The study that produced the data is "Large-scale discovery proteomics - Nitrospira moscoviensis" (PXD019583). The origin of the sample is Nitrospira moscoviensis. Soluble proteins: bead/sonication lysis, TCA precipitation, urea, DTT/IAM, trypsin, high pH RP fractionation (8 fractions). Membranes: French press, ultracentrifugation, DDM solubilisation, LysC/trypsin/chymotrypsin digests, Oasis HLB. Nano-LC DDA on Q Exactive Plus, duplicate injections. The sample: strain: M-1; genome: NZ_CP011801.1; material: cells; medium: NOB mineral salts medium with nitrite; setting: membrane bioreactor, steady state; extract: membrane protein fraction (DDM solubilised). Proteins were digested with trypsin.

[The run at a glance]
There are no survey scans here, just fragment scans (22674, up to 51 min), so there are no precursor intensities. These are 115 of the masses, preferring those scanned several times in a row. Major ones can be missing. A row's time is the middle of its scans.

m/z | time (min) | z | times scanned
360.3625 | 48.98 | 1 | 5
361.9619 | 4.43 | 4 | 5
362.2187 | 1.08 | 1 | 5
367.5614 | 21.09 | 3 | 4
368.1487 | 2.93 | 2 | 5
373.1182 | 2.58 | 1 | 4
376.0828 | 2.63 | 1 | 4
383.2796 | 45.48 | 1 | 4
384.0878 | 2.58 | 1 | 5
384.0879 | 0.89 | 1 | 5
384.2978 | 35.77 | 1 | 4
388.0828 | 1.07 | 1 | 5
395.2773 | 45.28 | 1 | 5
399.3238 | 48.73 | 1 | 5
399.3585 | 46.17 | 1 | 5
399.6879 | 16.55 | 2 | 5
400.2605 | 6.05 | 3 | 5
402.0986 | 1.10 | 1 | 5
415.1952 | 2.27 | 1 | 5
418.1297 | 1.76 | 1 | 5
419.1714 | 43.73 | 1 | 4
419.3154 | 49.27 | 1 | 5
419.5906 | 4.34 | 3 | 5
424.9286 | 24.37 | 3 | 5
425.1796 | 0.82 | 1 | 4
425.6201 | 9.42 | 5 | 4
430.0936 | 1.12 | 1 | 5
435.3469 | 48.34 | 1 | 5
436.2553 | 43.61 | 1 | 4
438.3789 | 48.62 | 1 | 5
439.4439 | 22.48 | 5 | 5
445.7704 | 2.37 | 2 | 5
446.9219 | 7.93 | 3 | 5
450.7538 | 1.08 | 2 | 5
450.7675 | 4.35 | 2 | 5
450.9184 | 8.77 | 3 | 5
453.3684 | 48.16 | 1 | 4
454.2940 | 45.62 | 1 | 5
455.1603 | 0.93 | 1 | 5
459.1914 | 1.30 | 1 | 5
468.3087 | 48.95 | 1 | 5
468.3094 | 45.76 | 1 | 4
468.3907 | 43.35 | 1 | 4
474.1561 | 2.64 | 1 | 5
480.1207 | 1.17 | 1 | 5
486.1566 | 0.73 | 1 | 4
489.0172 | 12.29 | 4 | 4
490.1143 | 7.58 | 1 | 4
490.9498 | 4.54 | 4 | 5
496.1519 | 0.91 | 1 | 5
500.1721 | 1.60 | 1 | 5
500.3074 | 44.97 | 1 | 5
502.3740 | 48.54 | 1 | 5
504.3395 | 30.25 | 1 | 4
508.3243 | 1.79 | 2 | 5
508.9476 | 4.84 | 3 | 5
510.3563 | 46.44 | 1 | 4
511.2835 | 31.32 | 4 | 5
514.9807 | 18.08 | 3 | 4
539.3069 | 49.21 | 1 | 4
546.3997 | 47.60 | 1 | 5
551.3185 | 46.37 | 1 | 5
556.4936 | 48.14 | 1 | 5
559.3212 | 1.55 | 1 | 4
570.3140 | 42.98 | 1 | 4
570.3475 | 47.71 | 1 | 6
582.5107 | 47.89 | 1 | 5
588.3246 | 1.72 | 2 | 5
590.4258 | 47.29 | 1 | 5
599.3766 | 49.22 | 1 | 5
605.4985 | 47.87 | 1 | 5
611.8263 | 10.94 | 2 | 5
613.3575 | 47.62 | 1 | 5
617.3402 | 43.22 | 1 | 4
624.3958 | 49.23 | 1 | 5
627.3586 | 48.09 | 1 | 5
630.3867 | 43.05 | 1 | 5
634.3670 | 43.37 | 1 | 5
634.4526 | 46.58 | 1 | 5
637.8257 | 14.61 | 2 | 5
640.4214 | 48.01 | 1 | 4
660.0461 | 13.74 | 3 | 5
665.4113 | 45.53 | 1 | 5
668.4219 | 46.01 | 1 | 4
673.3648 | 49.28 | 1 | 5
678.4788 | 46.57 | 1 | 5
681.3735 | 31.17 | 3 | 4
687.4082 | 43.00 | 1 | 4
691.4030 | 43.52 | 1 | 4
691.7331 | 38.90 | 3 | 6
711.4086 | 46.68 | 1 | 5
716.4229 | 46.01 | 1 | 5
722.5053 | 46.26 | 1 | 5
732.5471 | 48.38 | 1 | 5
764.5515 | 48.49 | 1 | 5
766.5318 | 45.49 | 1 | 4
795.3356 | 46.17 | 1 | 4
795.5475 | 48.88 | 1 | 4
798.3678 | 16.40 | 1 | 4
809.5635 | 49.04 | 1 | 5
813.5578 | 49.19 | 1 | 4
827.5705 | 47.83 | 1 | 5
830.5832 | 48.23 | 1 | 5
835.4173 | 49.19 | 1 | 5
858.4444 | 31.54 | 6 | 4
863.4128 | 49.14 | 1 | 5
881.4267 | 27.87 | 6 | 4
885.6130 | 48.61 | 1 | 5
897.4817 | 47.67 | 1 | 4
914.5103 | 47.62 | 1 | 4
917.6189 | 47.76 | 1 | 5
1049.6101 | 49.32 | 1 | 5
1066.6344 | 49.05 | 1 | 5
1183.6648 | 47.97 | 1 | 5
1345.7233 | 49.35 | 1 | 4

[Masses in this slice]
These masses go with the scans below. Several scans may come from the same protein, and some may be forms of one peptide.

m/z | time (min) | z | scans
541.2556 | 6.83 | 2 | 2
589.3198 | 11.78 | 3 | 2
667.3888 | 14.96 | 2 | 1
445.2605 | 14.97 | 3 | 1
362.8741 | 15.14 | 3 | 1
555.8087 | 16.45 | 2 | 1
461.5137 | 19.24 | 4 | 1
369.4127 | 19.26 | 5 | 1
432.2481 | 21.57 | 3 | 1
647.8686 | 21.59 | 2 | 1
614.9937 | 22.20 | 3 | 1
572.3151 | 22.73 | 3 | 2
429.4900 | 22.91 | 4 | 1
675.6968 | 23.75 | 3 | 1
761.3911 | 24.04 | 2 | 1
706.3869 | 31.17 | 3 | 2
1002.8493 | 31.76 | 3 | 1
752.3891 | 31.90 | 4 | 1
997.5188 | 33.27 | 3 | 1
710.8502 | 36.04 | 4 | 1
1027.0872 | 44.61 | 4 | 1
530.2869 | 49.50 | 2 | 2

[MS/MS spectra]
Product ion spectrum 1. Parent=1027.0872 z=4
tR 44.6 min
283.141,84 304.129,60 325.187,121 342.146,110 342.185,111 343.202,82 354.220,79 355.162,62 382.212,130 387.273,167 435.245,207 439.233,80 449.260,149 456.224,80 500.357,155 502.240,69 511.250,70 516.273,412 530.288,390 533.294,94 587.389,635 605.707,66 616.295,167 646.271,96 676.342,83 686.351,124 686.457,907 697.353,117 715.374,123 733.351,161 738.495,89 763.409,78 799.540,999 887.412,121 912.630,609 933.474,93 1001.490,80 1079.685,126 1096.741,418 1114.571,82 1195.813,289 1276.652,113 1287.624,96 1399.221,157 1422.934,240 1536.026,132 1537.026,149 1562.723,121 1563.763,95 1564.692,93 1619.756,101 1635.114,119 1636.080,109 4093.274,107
Ranking:
1. AAVTGDTVGDPYKDTAGPAVNPMIKVINIVALLIVSLIVR as its M+1 isotope	50%
2. AAVTGDTVGDPYKDTAGPAVN(deam)PMIKVINIVALLIVSLIVR	40%
The 1 Da shift has two readings: isotope or deamidation.
Fragments explained for the leading candidate: 325.187: b4-H2O+, 342.185: int PMI, 343.202: b4+, 382.212: b5-H2O+, 387.273: y3+, 500.357: y4+, 587.389: y5+, 616.295: b7+, 686.457: y6+, 697.353: b8-H2O+, 799.540: y7+, 887.412: b10+, 912.630: y8+, 1096.741: y10+, 1195.813: y11+, 1276.652: b26-NH3++, 1422.934: y13+, 1536.026: y14+, 1537.026: y14+ isotope, 1562.723: b16+, 1619.756: b17+

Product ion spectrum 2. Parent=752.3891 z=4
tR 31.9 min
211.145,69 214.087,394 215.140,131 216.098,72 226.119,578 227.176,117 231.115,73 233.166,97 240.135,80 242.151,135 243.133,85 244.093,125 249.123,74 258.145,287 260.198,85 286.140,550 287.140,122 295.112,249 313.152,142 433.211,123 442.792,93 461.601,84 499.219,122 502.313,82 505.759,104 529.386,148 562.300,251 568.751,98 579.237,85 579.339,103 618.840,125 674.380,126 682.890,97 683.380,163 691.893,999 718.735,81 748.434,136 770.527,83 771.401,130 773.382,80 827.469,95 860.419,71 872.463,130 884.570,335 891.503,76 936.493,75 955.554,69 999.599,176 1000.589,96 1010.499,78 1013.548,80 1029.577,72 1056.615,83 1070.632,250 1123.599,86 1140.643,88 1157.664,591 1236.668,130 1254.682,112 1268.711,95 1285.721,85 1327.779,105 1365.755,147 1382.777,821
Ranking:
1. DGIFM(ox)SWKDQQSALPQSADNQLRLIK as its M+1 isotope	95%
Peaks accounted for: 211.145: int LP, 216.098: int QS, 226.119: int PQ, 227.176: int LI, 242.151: int QL, 244.093: int DQ, 258.145: a3+, 260.198: y2+, 286.140: b3+, 295.112: int FM(ox), 313.152: int PQS, 433.211: b4+, 442.792: y7++, 461.601: y12+++, 499.219: int PQSAD, 529.386: y4+, 579.339: y10++, 682.890: y12-H2O++, 683.380: y12-NH3++, 691.893: y12++, 748.434: y13++, 770.527: y6+, 827.469: y15++, 884.570: y7+, 891.503: y16++, 999.599: y8+, 1070.632: y9+, 1140.643: y10-NH3+, 1157.664: y10+, 1268.711: y11-NH3+, 1285.721: y11+, 1365.755: y12-NH3+, 1382.777: y12+

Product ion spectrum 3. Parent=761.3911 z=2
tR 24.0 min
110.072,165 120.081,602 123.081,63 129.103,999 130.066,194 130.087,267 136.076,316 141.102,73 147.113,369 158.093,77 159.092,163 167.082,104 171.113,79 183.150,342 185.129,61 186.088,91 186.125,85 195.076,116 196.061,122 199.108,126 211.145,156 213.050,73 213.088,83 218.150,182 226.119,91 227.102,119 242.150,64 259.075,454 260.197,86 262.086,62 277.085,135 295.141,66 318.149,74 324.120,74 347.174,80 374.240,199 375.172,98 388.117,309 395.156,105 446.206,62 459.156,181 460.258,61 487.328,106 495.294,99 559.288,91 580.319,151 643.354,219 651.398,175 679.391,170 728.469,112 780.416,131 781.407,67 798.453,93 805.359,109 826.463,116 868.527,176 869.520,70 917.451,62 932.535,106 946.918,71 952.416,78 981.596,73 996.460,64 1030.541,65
Ranking:
1. EM(ox)EALGM(ox)GALLGVAK	99%
Peaks accounted for: 129.103: y1-H2O+, 130.087: y1-NH3+, 147.113: y1+, 213.088: b2-CH4SO+, 218.150: y2+, 242.150: int ALG, 259.075: b2-H2O+, 262.086: int GM(ox)G, 277.085: b2+, 318.149: int LGM(ox), 374.240: y4+, 375.172: int LGM(ox)G, 388.117: b3-H2O+, 459.156: b4-H2O+, 487.328: y5+, 728.469: y8+, 868.527: y10-CH4SO+, 932.535: y10+

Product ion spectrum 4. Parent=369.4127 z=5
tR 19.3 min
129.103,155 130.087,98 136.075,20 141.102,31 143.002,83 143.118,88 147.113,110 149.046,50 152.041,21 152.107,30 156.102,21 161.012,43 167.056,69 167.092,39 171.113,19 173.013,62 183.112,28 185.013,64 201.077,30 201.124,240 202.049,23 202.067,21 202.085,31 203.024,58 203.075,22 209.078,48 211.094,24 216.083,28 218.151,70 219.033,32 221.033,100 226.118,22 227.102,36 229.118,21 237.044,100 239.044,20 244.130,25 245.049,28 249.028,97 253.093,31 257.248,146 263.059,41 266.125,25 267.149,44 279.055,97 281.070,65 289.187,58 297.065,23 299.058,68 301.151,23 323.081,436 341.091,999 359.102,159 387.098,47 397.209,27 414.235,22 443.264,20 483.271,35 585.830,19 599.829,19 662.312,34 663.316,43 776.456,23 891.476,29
Ranking:
1. KDLGLDHIRQALGHAAK	90%
Peaks accounted for: 129.103: y1-H2O+, 130.087: y1-NH3+, 147.113: y1+, 201.124: y2-NH3+, 218.151: y2+, 226.118: b2-H2O+, 227.102: b2-NH3+, 244.130: b2+, 289.187: y3+, 397.209: b4-NH3+, 414.235: b4+, 483.271: y5+

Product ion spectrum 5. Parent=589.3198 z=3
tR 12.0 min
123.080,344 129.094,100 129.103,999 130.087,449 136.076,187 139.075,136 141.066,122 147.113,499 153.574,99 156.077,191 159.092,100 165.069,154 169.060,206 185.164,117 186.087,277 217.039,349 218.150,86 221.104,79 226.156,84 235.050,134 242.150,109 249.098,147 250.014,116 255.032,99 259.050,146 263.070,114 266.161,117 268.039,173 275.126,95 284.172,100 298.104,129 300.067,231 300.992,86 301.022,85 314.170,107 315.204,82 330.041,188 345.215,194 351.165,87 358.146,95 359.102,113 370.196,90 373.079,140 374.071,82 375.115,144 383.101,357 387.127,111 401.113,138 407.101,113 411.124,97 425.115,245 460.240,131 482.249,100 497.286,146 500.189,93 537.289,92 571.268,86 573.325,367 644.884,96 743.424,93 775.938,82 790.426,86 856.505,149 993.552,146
Ranking:
1. ANEVM(ox)LVHTQGRVPAK	90%
Peaks accounted for: 129.103: y1-H2O+, 130.087: y1-NH3+, 147.113: y1+, 169.060: b2-NH3+, 186.087: b2+, 218.150: y2+, 298.104: b3-NH3+, 315.204: y3+, 497.286: y9++, 856.505: y8+, 993.552: y9+

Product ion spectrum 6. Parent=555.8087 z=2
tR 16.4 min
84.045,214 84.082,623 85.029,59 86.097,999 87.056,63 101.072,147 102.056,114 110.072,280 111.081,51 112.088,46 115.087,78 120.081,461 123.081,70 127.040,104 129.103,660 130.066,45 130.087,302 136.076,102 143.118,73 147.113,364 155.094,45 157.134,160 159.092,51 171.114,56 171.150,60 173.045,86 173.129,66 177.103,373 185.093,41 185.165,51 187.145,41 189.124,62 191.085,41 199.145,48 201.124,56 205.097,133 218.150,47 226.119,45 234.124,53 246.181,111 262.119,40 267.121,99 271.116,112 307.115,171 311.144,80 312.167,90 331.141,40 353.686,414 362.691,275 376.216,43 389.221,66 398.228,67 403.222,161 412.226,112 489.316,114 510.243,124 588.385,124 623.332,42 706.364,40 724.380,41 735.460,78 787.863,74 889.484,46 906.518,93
Ranking:
1. GFGNFVVRSK	99%
Peaks accounted for: 84.082: K-NH3 immonium, 87.056: N immonium, 112.088: R-NH3 immonium, 120.081: F immonium, 129.103: y1-H2O+, 130.087: y1-NH3+, 147.113: y1+, 177.103: a2+, 205.097: b2+, 234.124: a3+, 262.119: b3+, 489.316: y4+, 588.385: y5+, 735.460: y6+, 889.484: y8-NH3+, 906.518: y8+

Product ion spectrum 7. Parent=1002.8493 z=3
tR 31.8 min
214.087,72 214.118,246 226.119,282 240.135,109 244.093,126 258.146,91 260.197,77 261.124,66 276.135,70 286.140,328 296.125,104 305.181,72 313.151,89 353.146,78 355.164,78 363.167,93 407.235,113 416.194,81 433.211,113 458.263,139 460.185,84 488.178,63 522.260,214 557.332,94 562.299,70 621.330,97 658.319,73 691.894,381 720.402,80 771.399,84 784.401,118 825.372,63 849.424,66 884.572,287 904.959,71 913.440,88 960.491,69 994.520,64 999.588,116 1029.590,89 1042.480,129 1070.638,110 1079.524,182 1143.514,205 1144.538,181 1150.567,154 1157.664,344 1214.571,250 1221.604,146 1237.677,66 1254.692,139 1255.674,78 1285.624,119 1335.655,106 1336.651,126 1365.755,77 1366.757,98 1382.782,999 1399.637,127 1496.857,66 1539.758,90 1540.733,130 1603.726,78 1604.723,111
Ranking:
1. DGIFM(ox)SWKDQQSALPQSADNQLRLIK as its M+1 isotope	90%
Peaks accounted for: 258.146: a3+, 260.197: y2+, 286.140: b3+, 313.151: int PQS, 433.211: b4+, 691.894: y12++, 884.572: y7+, 999.588: y8+, 1070.638: y9+, 1157.664: y10+, 1365.755: y12-NH3+, 1366.757: y12-NH3+ isotope, 1382.782: y12+

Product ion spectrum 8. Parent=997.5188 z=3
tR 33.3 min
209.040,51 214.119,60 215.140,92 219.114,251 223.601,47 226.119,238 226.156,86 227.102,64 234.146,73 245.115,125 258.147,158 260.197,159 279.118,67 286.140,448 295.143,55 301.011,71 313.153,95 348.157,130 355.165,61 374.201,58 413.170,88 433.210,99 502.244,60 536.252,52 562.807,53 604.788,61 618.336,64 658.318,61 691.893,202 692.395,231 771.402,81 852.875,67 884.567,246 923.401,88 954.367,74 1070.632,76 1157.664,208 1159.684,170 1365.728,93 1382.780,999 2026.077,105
Ranking:
1. DGIFMSWKDQQSALPQSADNQLRLIK as its M+1 isotope	85%
Peaks accounted for: 226.119: int PQ, 258.147: a3+, 260.197: y2+, 279.118: int FM, 286.140: b3+, 295.143: int PQS-H2O, 313.153: int PQS, 433.210: b4+, 691.893: y12++, 692.395: y12++ isotope, 884.567: y7+, 1070.632: y9+, 1157.664: y10+, 1382.780: y12+

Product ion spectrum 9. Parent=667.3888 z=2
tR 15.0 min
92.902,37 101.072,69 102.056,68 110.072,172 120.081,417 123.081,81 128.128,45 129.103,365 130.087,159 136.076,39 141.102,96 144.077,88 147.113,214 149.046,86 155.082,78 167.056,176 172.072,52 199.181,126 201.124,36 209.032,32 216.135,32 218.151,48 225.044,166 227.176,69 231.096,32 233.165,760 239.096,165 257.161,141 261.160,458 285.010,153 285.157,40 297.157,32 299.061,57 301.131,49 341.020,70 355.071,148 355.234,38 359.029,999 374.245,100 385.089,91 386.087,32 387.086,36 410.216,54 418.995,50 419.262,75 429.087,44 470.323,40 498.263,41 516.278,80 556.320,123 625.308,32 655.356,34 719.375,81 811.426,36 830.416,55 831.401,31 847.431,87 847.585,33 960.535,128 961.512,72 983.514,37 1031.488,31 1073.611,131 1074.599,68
Ranking:
1. FIILQYHGSKK	99%
Peaks accounted for: 101.072: Q immonium, 110.072: H immonium, 120.081: F immonium, 129.103: y1-H2O+, 130.087: y1-NH3+, 136.076: Y immonium, 147.113: y1+, 233.165: a2+, 261.160: b2+, 355.234: int ILQ, 374.245: b3+, 410.216: int HGSK, 419.262: y4+, 556.320: y5+, 830.416: y7-NH3+, 960.535: y8+, 1073.611: y9+

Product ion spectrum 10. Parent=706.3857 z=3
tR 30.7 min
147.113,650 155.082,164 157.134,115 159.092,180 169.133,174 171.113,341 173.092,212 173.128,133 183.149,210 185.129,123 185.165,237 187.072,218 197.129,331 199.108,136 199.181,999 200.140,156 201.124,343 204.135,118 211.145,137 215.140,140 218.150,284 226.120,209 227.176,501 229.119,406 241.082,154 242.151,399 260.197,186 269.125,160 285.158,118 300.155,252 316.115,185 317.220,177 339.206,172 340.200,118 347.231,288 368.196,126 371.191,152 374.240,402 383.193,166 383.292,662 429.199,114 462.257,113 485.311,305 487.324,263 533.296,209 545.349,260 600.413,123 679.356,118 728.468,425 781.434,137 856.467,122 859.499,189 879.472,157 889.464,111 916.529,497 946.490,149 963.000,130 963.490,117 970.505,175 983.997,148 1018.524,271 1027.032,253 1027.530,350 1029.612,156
Against scan 3, this peptide measures about 595.37 Da heavier. Recurring here: that scan's y1+, y2+, y4+, y5+ and y8+.
Ranking:
1. ILEQKEM(ox)EALGMGALLGVAK	99%
Peaks accounted for: 147.113: y1+, 199.181: a2+, 200.140: y2-H2O+, 201.124: y2-NH3+, 218.150: y2+, 227.176: b2+, 242.151: int ALG, 317.220: y3+, 371.191: int LEQ, 374.240: y4+, 487.324: y5+, 600.413: y6+, 728.468: y8+, 916.529: y10+, 1029.612: y11+

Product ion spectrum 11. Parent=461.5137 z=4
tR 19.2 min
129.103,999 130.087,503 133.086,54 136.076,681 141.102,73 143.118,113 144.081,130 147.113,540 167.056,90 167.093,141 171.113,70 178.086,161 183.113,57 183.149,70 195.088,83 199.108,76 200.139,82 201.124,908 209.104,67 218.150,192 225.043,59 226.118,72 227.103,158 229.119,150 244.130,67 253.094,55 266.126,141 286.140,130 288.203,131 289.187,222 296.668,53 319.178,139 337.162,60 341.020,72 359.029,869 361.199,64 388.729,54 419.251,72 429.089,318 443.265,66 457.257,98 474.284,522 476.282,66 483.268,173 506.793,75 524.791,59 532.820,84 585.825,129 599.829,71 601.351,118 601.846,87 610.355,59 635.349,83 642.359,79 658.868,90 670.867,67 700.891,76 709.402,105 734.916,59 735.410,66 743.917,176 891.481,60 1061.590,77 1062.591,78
The same neutral mass as scan 4, in a different charge state and at about the same time. The peaks in common include scan 4's b2+, y1+, y2+, y3+ and y5+.
Ranking:
1. KDLGLDHIRQALGHAAK	99%
Peaks accounted for: 129.103: y1-H2O+, 130.087: y1-NH3+, 147.113: y1+, 199.108: b4-NH3++, 200.139: y2-H2O+, 201.124: y2-NH3+, 218.150: y2+, 226.118: b2-H2O+, 227.103: b2-NH3+, 244.130: b2+, 266.126: int GHA, 286.140: int DLG, 289.187: y3+, 337.162: int GHAA, 457.257: p-NH3++++, 476.282: y9++, 483.268: y5+, 532.820: y10++, 601.351: y11++, 658.868: y12++, 700.891: b13-NH3++, 709.402: b13++, 734.916: y14-H2O++, 735.410: y14-NH3++, 743.917: y14++

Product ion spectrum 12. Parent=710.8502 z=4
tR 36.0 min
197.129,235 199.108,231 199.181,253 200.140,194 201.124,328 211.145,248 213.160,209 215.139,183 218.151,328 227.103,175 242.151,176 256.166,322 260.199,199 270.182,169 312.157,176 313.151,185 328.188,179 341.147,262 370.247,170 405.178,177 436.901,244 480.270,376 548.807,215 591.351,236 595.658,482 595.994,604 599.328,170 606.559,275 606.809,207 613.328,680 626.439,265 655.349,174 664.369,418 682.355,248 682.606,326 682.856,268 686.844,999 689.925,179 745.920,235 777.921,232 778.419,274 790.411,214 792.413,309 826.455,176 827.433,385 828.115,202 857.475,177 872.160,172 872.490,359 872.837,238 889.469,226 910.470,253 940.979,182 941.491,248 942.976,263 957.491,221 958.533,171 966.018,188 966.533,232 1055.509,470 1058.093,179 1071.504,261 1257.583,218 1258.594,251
Ranking: not identified

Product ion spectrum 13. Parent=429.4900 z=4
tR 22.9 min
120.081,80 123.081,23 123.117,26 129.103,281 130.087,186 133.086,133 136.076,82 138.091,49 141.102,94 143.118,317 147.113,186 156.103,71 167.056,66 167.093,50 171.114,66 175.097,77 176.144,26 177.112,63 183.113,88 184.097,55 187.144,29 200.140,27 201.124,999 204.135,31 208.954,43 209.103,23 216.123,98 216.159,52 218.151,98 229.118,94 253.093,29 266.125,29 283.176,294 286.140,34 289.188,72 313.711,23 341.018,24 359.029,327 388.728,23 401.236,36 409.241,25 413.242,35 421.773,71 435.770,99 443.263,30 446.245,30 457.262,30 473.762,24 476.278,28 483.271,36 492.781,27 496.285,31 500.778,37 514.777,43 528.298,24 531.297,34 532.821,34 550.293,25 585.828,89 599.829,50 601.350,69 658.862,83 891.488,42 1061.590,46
Compared with scan 11, the neutral mass is about 128.09 Da lighter. The peaks in common include scan 11's y1+, y2+, y3+, y5+, y9++, y10++, y11++ and y12++.
Ranking:
1. DLGLDHIRQALGHAAK	99%
Peaks accounted for: 129.103: y1-H2O+, 130.087: y1-NH3+, 147.113: y1+, 200.140: y2-H2O+, 201.124: a2+, 218.151: y2+, 229.118: b2+, 266.125: int GHA, 286.140: b3+, 289.188: y3+, 401.236: y11+++, 476.278: y9++, 483.271: y5+, 496.285: y14+++, 532.821: y10++, 601.350: y11++, 658.862: y12++

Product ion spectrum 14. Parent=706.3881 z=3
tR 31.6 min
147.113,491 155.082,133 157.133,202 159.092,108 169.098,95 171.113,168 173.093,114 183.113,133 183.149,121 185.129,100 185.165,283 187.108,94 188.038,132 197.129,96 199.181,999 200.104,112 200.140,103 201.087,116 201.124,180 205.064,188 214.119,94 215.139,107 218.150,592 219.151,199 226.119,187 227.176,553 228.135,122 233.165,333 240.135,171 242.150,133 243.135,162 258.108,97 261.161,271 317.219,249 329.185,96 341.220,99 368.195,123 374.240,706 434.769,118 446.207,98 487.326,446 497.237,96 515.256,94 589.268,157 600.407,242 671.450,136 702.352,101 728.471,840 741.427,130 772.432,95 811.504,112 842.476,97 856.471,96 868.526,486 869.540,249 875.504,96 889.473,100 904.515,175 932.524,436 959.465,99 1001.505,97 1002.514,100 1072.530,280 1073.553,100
Same precursor as scan 10. A modification may sit on another residue here, which would move the fragments between the two sites. Recurring here: scan 10's b2+, y1+, y2+, y3+, y4+, y5+, y6+ and y8+.
Ranking:
1. ILEQKEMEALGM(ox)GALLGVAK	99%
Peaks accounted for: 147.113: y1+, 157.133: int AL-CO, 171.113: int LG, 173.093: int EA-CO, 185.129: int AL, 199.181: a2+, 200.140: y2-H2O+, 201.087: int EA, 201.124: y2-NH3+, 205.064: int GM(ox), 215.139: int LE-CO, 218.150: y2+, 219.151: y2+ isotope, 227.176: b2+, 228.135: int GVA, 242.150: int ALG, 243.135: int LE, 258.108: int EQ, 317.219: y3+, 341.220: int LGVA, 374.240: y4+, 487.326: y5+, 600.407: y6+, 671.450: y7+, 728.471: y8+, 811.504: y9-CH4SO+, 868.526: y10-CH4SO+, 875.504: y9+, 932.524: y10+, 1001.505: b8+, 1002.514: b8+ isotope, 1072.530: b9+

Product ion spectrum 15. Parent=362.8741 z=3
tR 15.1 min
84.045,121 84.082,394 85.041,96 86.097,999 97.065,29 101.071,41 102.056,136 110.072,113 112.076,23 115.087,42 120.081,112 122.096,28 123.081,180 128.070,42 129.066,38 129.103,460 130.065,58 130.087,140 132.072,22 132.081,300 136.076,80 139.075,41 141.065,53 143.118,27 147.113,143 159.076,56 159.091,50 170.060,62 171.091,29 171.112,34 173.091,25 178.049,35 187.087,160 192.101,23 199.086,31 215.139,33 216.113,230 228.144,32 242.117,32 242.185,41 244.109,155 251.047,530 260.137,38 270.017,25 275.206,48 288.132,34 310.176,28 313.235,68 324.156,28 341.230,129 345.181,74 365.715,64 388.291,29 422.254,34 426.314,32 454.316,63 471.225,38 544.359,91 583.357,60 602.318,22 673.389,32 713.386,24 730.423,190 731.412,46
Ranking:
1. GWIGEQRLK	99%
Peaks accounted for: 84.045: E-H2O immonium, 84.082: K-NH3 immonium, 86.097: L/I immonium, 101.071: Q immonium, 102.056: E immonium, 129.103: y1-H2O+, 130.087: y1-NH3+, 147.113: y1+, 159.091: W immonium, 216.113: a2+, 242.185: y2-H2O+, 244.109: b2+, 365.715: y6++, 422.254: y7++, 544.359: y4+, 713.386: y6-NH3+, 730.423: y6+

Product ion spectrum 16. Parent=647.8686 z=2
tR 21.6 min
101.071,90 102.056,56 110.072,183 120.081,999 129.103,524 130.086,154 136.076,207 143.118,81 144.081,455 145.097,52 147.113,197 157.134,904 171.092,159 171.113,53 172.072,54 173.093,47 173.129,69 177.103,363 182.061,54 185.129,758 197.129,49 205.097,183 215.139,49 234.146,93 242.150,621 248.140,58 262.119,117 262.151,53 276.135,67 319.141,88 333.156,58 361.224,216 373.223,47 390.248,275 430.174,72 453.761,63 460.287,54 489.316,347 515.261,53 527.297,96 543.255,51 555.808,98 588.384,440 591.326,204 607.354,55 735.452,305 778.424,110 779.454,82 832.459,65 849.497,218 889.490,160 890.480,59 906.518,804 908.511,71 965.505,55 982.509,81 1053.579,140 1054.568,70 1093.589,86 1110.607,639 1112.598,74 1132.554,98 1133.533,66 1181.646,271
Relative to scan 6, this peptide measures about 184.12 Da heavier. The peaks in common include that scan's y1+, y4+, y5+, y6+ and y8+.
Ranking:
1. IAGFGNFVVRSK	99%
Peaks accounted for: 120.081: F immonium, 129.103: y1-H2O+, 130.086: y1-NH3+, 147.113: y1+, 157.134: a2+, 172.072: int GN, 177.103: int GF-CO, 185.129: b2+, 205.097: int GF, 234.146: y2+, 242.150: b3+, 262.119: int NF, 276.135: int AGF, 319.141: int FGN, 333.156: int AGFG, 373.223: y3-NH3+, 390.248: y3+, 453.761: y8++, 489.316: y4+, 527.297: y9++, 543.255: b6-NH3+, 555.808: y10++, 588.384: y5+, 591.326: y11++, 735.452: y6+, 849.497: y7+, 889.490: y8-NH3+, 906.518: y8+, 1053.579: y9+, 1093.589: y10-NH3+, 1110.607: y10+, 1181.646: y11+

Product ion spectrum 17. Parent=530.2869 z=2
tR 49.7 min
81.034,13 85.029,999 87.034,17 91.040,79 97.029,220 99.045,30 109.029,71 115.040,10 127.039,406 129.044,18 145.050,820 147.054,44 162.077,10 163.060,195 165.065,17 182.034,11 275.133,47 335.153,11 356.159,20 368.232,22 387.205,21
Ranking: no confident match

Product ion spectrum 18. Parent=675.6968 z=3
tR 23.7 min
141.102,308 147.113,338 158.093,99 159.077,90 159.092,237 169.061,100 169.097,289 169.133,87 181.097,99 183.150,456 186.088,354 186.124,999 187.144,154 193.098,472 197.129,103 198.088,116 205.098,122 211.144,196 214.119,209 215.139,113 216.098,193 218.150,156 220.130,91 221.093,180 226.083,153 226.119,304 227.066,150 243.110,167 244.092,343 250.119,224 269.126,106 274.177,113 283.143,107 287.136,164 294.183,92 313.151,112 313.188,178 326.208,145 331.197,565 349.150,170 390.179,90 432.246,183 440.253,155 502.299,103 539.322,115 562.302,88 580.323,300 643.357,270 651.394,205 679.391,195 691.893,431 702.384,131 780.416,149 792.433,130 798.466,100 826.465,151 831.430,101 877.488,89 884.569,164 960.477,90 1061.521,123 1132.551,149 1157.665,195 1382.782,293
Ranking:
1. DQQSALPQSADNQLRLIK	90%
Peaks accounted for: 147.113: y1+, 187.144: y3++, 216.098: a2+, 226.083: b2-H2O+, 227.066: b2-NH3+, 244.092: b2+, 269.126: int QSA-H2O, 287.136: int QSA, 313.151: int PQS, 691.893: y12++, 884.569: y7+, 1157.665: y10+, 1382.782: y12+

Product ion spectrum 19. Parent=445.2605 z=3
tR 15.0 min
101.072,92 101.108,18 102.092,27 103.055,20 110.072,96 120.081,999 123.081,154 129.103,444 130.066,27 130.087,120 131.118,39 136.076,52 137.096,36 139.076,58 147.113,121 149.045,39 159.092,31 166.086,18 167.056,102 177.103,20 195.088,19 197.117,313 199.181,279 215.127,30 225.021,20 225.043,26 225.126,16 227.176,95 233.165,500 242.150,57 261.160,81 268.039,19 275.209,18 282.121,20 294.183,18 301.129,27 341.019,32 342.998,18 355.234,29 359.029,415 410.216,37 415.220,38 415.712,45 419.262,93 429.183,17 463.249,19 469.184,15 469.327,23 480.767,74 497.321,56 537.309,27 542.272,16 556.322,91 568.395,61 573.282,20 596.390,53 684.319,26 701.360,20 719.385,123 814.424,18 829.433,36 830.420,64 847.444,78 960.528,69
Same neutral mass as scan 9, at another charge and at about the same time. Shared peaks include that scan's b2+, y1+, y4+, y5+ and y8+.
Ranking:
1. FIILQYHGSKK	99%
Peaks accounted for: 101.072: Q immonium, 101.108: K immonium, 110.072: H immonium, 120.081: F immonium, 129.103: y1-H2O+, 130.087: y1-NH3+, 136.076: Y immonium, 147.113: y1+, 195.088: int HG, 199.181: int II-CO, 227.176: int II, 233.165: a2+, 242.150: int LQ, 261.160: b2+, 275.209: y2+, 282.121: int HGS, 301.129: int YH, 355.234: int ILQ, 410.216: int HGSK, 415.220: y7-H2O++, 415.712: y7-NH3++, 419.262: y4+, 480.767: y8++, 537.309: y9++, 542.272: int LQYH, 556.322: y5+, 719.385: y6+, 829.433: y7-H2O+, 830.420: y7-NH3+, 847.444: y7+, 960.528: y8+

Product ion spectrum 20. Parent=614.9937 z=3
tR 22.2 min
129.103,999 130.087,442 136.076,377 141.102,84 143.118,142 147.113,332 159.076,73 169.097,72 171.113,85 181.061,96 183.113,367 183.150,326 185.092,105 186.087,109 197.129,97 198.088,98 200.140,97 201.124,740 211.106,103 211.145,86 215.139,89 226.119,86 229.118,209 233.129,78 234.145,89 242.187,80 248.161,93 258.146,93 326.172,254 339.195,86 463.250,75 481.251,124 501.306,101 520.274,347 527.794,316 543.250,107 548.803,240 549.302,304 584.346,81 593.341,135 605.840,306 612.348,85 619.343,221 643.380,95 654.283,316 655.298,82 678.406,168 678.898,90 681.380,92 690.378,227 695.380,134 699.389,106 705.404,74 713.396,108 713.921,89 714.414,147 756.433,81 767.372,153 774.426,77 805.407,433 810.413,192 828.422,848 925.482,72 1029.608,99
Ranking:
1. EVRNITDPLDAVGNTTK	99%
Peaks accounted for: 129.103: y1-H2O+, 130.087: y1-NH3+, 147.113: y1+, 201.124: a2+, 211.106: b2-H2O+, 229.118: b2+, 248.161: y2+, 326.172: int DPL, 463.250: y4+, 481.251: b4-H2O+, 520.274: y5+, 612.348: b5+, 619.343: y6+, 690.378: y7+, 695.380: b6-H2O+, 713.396: b6+, 805.407: y8+, 810.413: b7-H2O+, 828.422: b7+, 925.482: b8+

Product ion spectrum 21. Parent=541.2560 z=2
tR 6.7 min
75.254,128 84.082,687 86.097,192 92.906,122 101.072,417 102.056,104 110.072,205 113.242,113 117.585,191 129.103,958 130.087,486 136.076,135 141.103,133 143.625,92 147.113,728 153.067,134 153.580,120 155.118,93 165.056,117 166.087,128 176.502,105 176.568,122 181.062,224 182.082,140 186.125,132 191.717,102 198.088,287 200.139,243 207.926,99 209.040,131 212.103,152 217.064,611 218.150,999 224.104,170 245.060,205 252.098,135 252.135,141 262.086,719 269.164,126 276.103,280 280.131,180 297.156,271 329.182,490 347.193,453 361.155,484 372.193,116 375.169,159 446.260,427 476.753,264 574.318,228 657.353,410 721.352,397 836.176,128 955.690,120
Ranking:
1. M(ox)NVM(ox)QVEAK	99%
Peaks accounted for: 84.082: K-NH3 immonium, 101.072: Q immonium, 102.056: E immonium, 129.103: y1-H2O+, 130.087: y1-NH3+, 147.113: y1+, 198.088: b2-CH4SO+, 200.139: y2-H2O+, 218.150: y2+, 245.060: b2-NH3+, 262.086: b2+, 297.156: b3-CH4SO+, 329.182: y3-H2O+, 347.193: y3+, 361.155: b3+, 375.169: int VM(ox)Q, 446.260: y4+, 574.318: y5+, 657.353: y6-CH4SO+, 721.352: y6+

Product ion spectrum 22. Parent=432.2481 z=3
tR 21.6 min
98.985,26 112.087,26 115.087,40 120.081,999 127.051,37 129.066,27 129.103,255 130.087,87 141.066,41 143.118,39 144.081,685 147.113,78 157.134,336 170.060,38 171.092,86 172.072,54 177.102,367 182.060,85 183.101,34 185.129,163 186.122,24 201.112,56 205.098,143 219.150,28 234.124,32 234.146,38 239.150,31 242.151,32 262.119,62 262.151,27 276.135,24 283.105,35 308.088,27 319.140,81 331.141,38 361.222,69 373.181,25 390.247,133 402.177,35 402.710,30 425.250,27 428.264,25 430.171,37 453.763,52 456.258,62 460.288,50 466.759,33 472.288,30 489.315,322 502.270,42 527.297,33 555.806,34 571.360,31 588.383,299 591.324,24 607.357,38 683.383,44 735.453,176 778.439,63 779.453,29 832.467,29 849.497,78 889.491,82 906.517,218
Same neutral mass as scan 16, at another charge and at about the same time. Shared peaks include that scan's y5+, y6+, y7+, y8+, y8++, y9++, y10++ and y11++.
Ranking:
1. IAGFGNFVVRSK	99%
Peaks accounted for: 112.087: R-NH3 immonium, 120.081: F immonium, 129.066: int AG, 129.103: y1-H2O+, 130.087: y1-NH3+, 147.113: y1+, 157.134: a2+, 172.072: int GN, 177.102: int GF-CO, 185.129: b2+, 205.098: int GF, 234.124: int NF-CO, 234.146: y2+, 242.151: b3+, 262.119: int NF, 276.135: int AGF, 319.140: int FGN, 390.247: y3+, 425.250: y7++, 453.763: y8++, 472.288: y4-NH3+, 489.315: y4+, 527.297: y9++, 555.806: y10++, 571.360: y5-NH3+, 588.383: y5+, 591.324: y11++, 735.453: y6+, 832.467: y7-NH3+, 849.497: y7+, 889.491: y8-NH3+, 906.517: y8+

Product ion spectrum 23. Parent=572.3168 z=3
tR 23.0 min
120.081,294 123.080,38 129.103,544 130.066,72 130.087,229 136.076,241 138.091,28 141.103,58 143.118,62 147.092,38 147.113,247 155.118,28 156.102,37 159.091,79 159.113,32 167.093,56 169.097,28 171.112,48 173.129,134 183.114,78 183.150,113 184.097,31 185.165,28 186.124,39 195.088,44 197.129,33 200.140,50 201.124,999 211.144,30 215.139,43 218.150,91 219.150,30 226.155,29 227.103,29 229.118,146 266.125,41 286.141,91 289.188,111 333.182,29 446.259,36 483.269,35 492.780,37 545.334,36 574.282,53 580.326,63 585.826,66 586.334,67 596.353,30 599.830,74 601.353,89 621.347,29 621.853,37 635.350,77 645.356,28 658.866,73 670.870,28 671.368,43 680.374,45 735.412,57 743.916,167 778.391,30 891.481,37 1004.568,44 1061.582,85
Same neutral mass as scan 13, at another charge and at about the same time. Recurring here: scan 13's b2+, b3+, y1+, y2+, y3+, y5+, y11++ and y12++.
Ranking:
1. DLGLDHIRQALGHAAK	99%
Peaks accounted for: 129.103: y1-H2O+, 130.087: y1-NH3+, 143.118: int LG-CO, 147.113: y1+, 167.093: int GH-CO, 171.112: int LG, 195.088: int GH, 200.140: y2-H2O+, 201.124: a2+, 218.150: y2+, 229.118: b2+, 266.125: int GHA, 286.141: b3+, 289.188: y3+, 483.269: y5+, 596.353: y6+, 601.353: y11++, 645.356: b12++, 658.866: y12++, 735.412: y14-NH3++, 743.916: y14++

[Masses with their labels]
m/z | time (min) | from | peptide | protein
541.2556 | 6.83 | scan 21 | M(ox)NVM(ox)QVEAK | pepA
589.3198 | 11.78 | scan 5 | ANEVM(ox)LVHTQGRVPAK | pepA
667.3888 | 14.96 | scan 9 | FIILQYHGSKK | pepA
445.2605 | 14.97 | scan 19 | FIILQYHGSKK | pepA
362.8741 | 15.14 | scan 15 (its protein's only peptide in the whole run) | GWIGEQRLK | Uncharacterized protein (A0A0K2GA59) (rests on one peptide)
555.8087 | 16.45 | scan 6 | GFGNFVVRSK | ihfA
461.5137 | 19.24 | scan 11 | KDLGLDHIRQALGHAAK | pepA
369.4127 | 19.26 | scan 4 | KDLGLDHIRQALGHAAK | pepA
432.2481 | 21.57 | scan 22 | IAGFGNFVVRSK | ihfA
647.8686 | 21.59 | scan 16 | IAGFGNFVVRSK | ihfA
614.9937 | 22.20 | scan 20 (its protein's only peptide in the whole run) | EVRNITDPLDAVGNTTK | hppA (rests on one peptide)
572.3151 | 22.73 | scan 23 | DLGLDHIRQALGHAAK | pepA
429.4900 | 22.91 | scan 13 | DLGLDHIRQALGHAAK | pepA
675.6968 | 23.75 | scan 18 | DQQSALPQSADNQLRLIK | Lipoprotein (A0A0K2G9E7)
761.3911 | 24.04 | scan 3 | EM(ox)EALGM(ox)GALLGVAK | pepA
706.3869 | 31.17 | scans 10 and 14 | ILEQKEMEALGM(ox)GALLGVAK | pepA
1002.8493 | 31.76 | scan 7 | DGIFM(ox)SWKDQQSALPQSADNQLRLIK as its M+1 isotope | Lipoprotein (A0A0K2G9E7)
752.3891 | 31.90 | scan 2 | DGIFM(ox)SWKDQQSALPQSADNQLRLIK as its M+1 isotope | Lipoprotein (A0A0K2G9E7)
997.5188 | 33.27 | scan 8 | DGIFMSWKDQQSALPQSADNQLRLIK as its M+1 isotope | Lipoprotein (A0A0K2G9E7)
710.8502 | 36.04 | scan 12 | unlabelled | -
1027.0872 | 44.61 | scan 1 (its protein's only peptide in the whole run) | AAVTGDTVGDPYKDTAGPAVNPMIKVINIVALLIVSLIVR as its M+1 isotope (uncertain) | hppA (rests on one peptide)
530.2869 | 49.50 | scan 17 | unlabelled | -

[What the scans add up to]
- Scans 1 and 20: 2 peptides of K(+)-insensitive pyrophosphate-energized proton pump (hppA, A0A0K2GGC2). These scans cover residues 452-468 and 646-685 of its 685 residues.
- Scans 2, 7, 8 and 18: 2 peptides of Lipoprotein (NITMOv2_1165, A0A0K2G9E7). These scans cover residues 114-139 of its 145 residues.
- Scans 3, 4, 5, 9, 10, 11, 13, 14, 19, 21 and 23: 7 peptides of Probable cytosol aminopeptidase (pepA, A0A0K2G6Y2). These scans cover residues 1-9, 60-75, 86-102, 222-241 and 249-259 of its 502 residues.
- Scans 6, 16 and 22: 2 peptides of Integration host factor subunit alpha (ihfA, A0A0K2GJN3). These scans cover residues 44-55 of its 91 residues.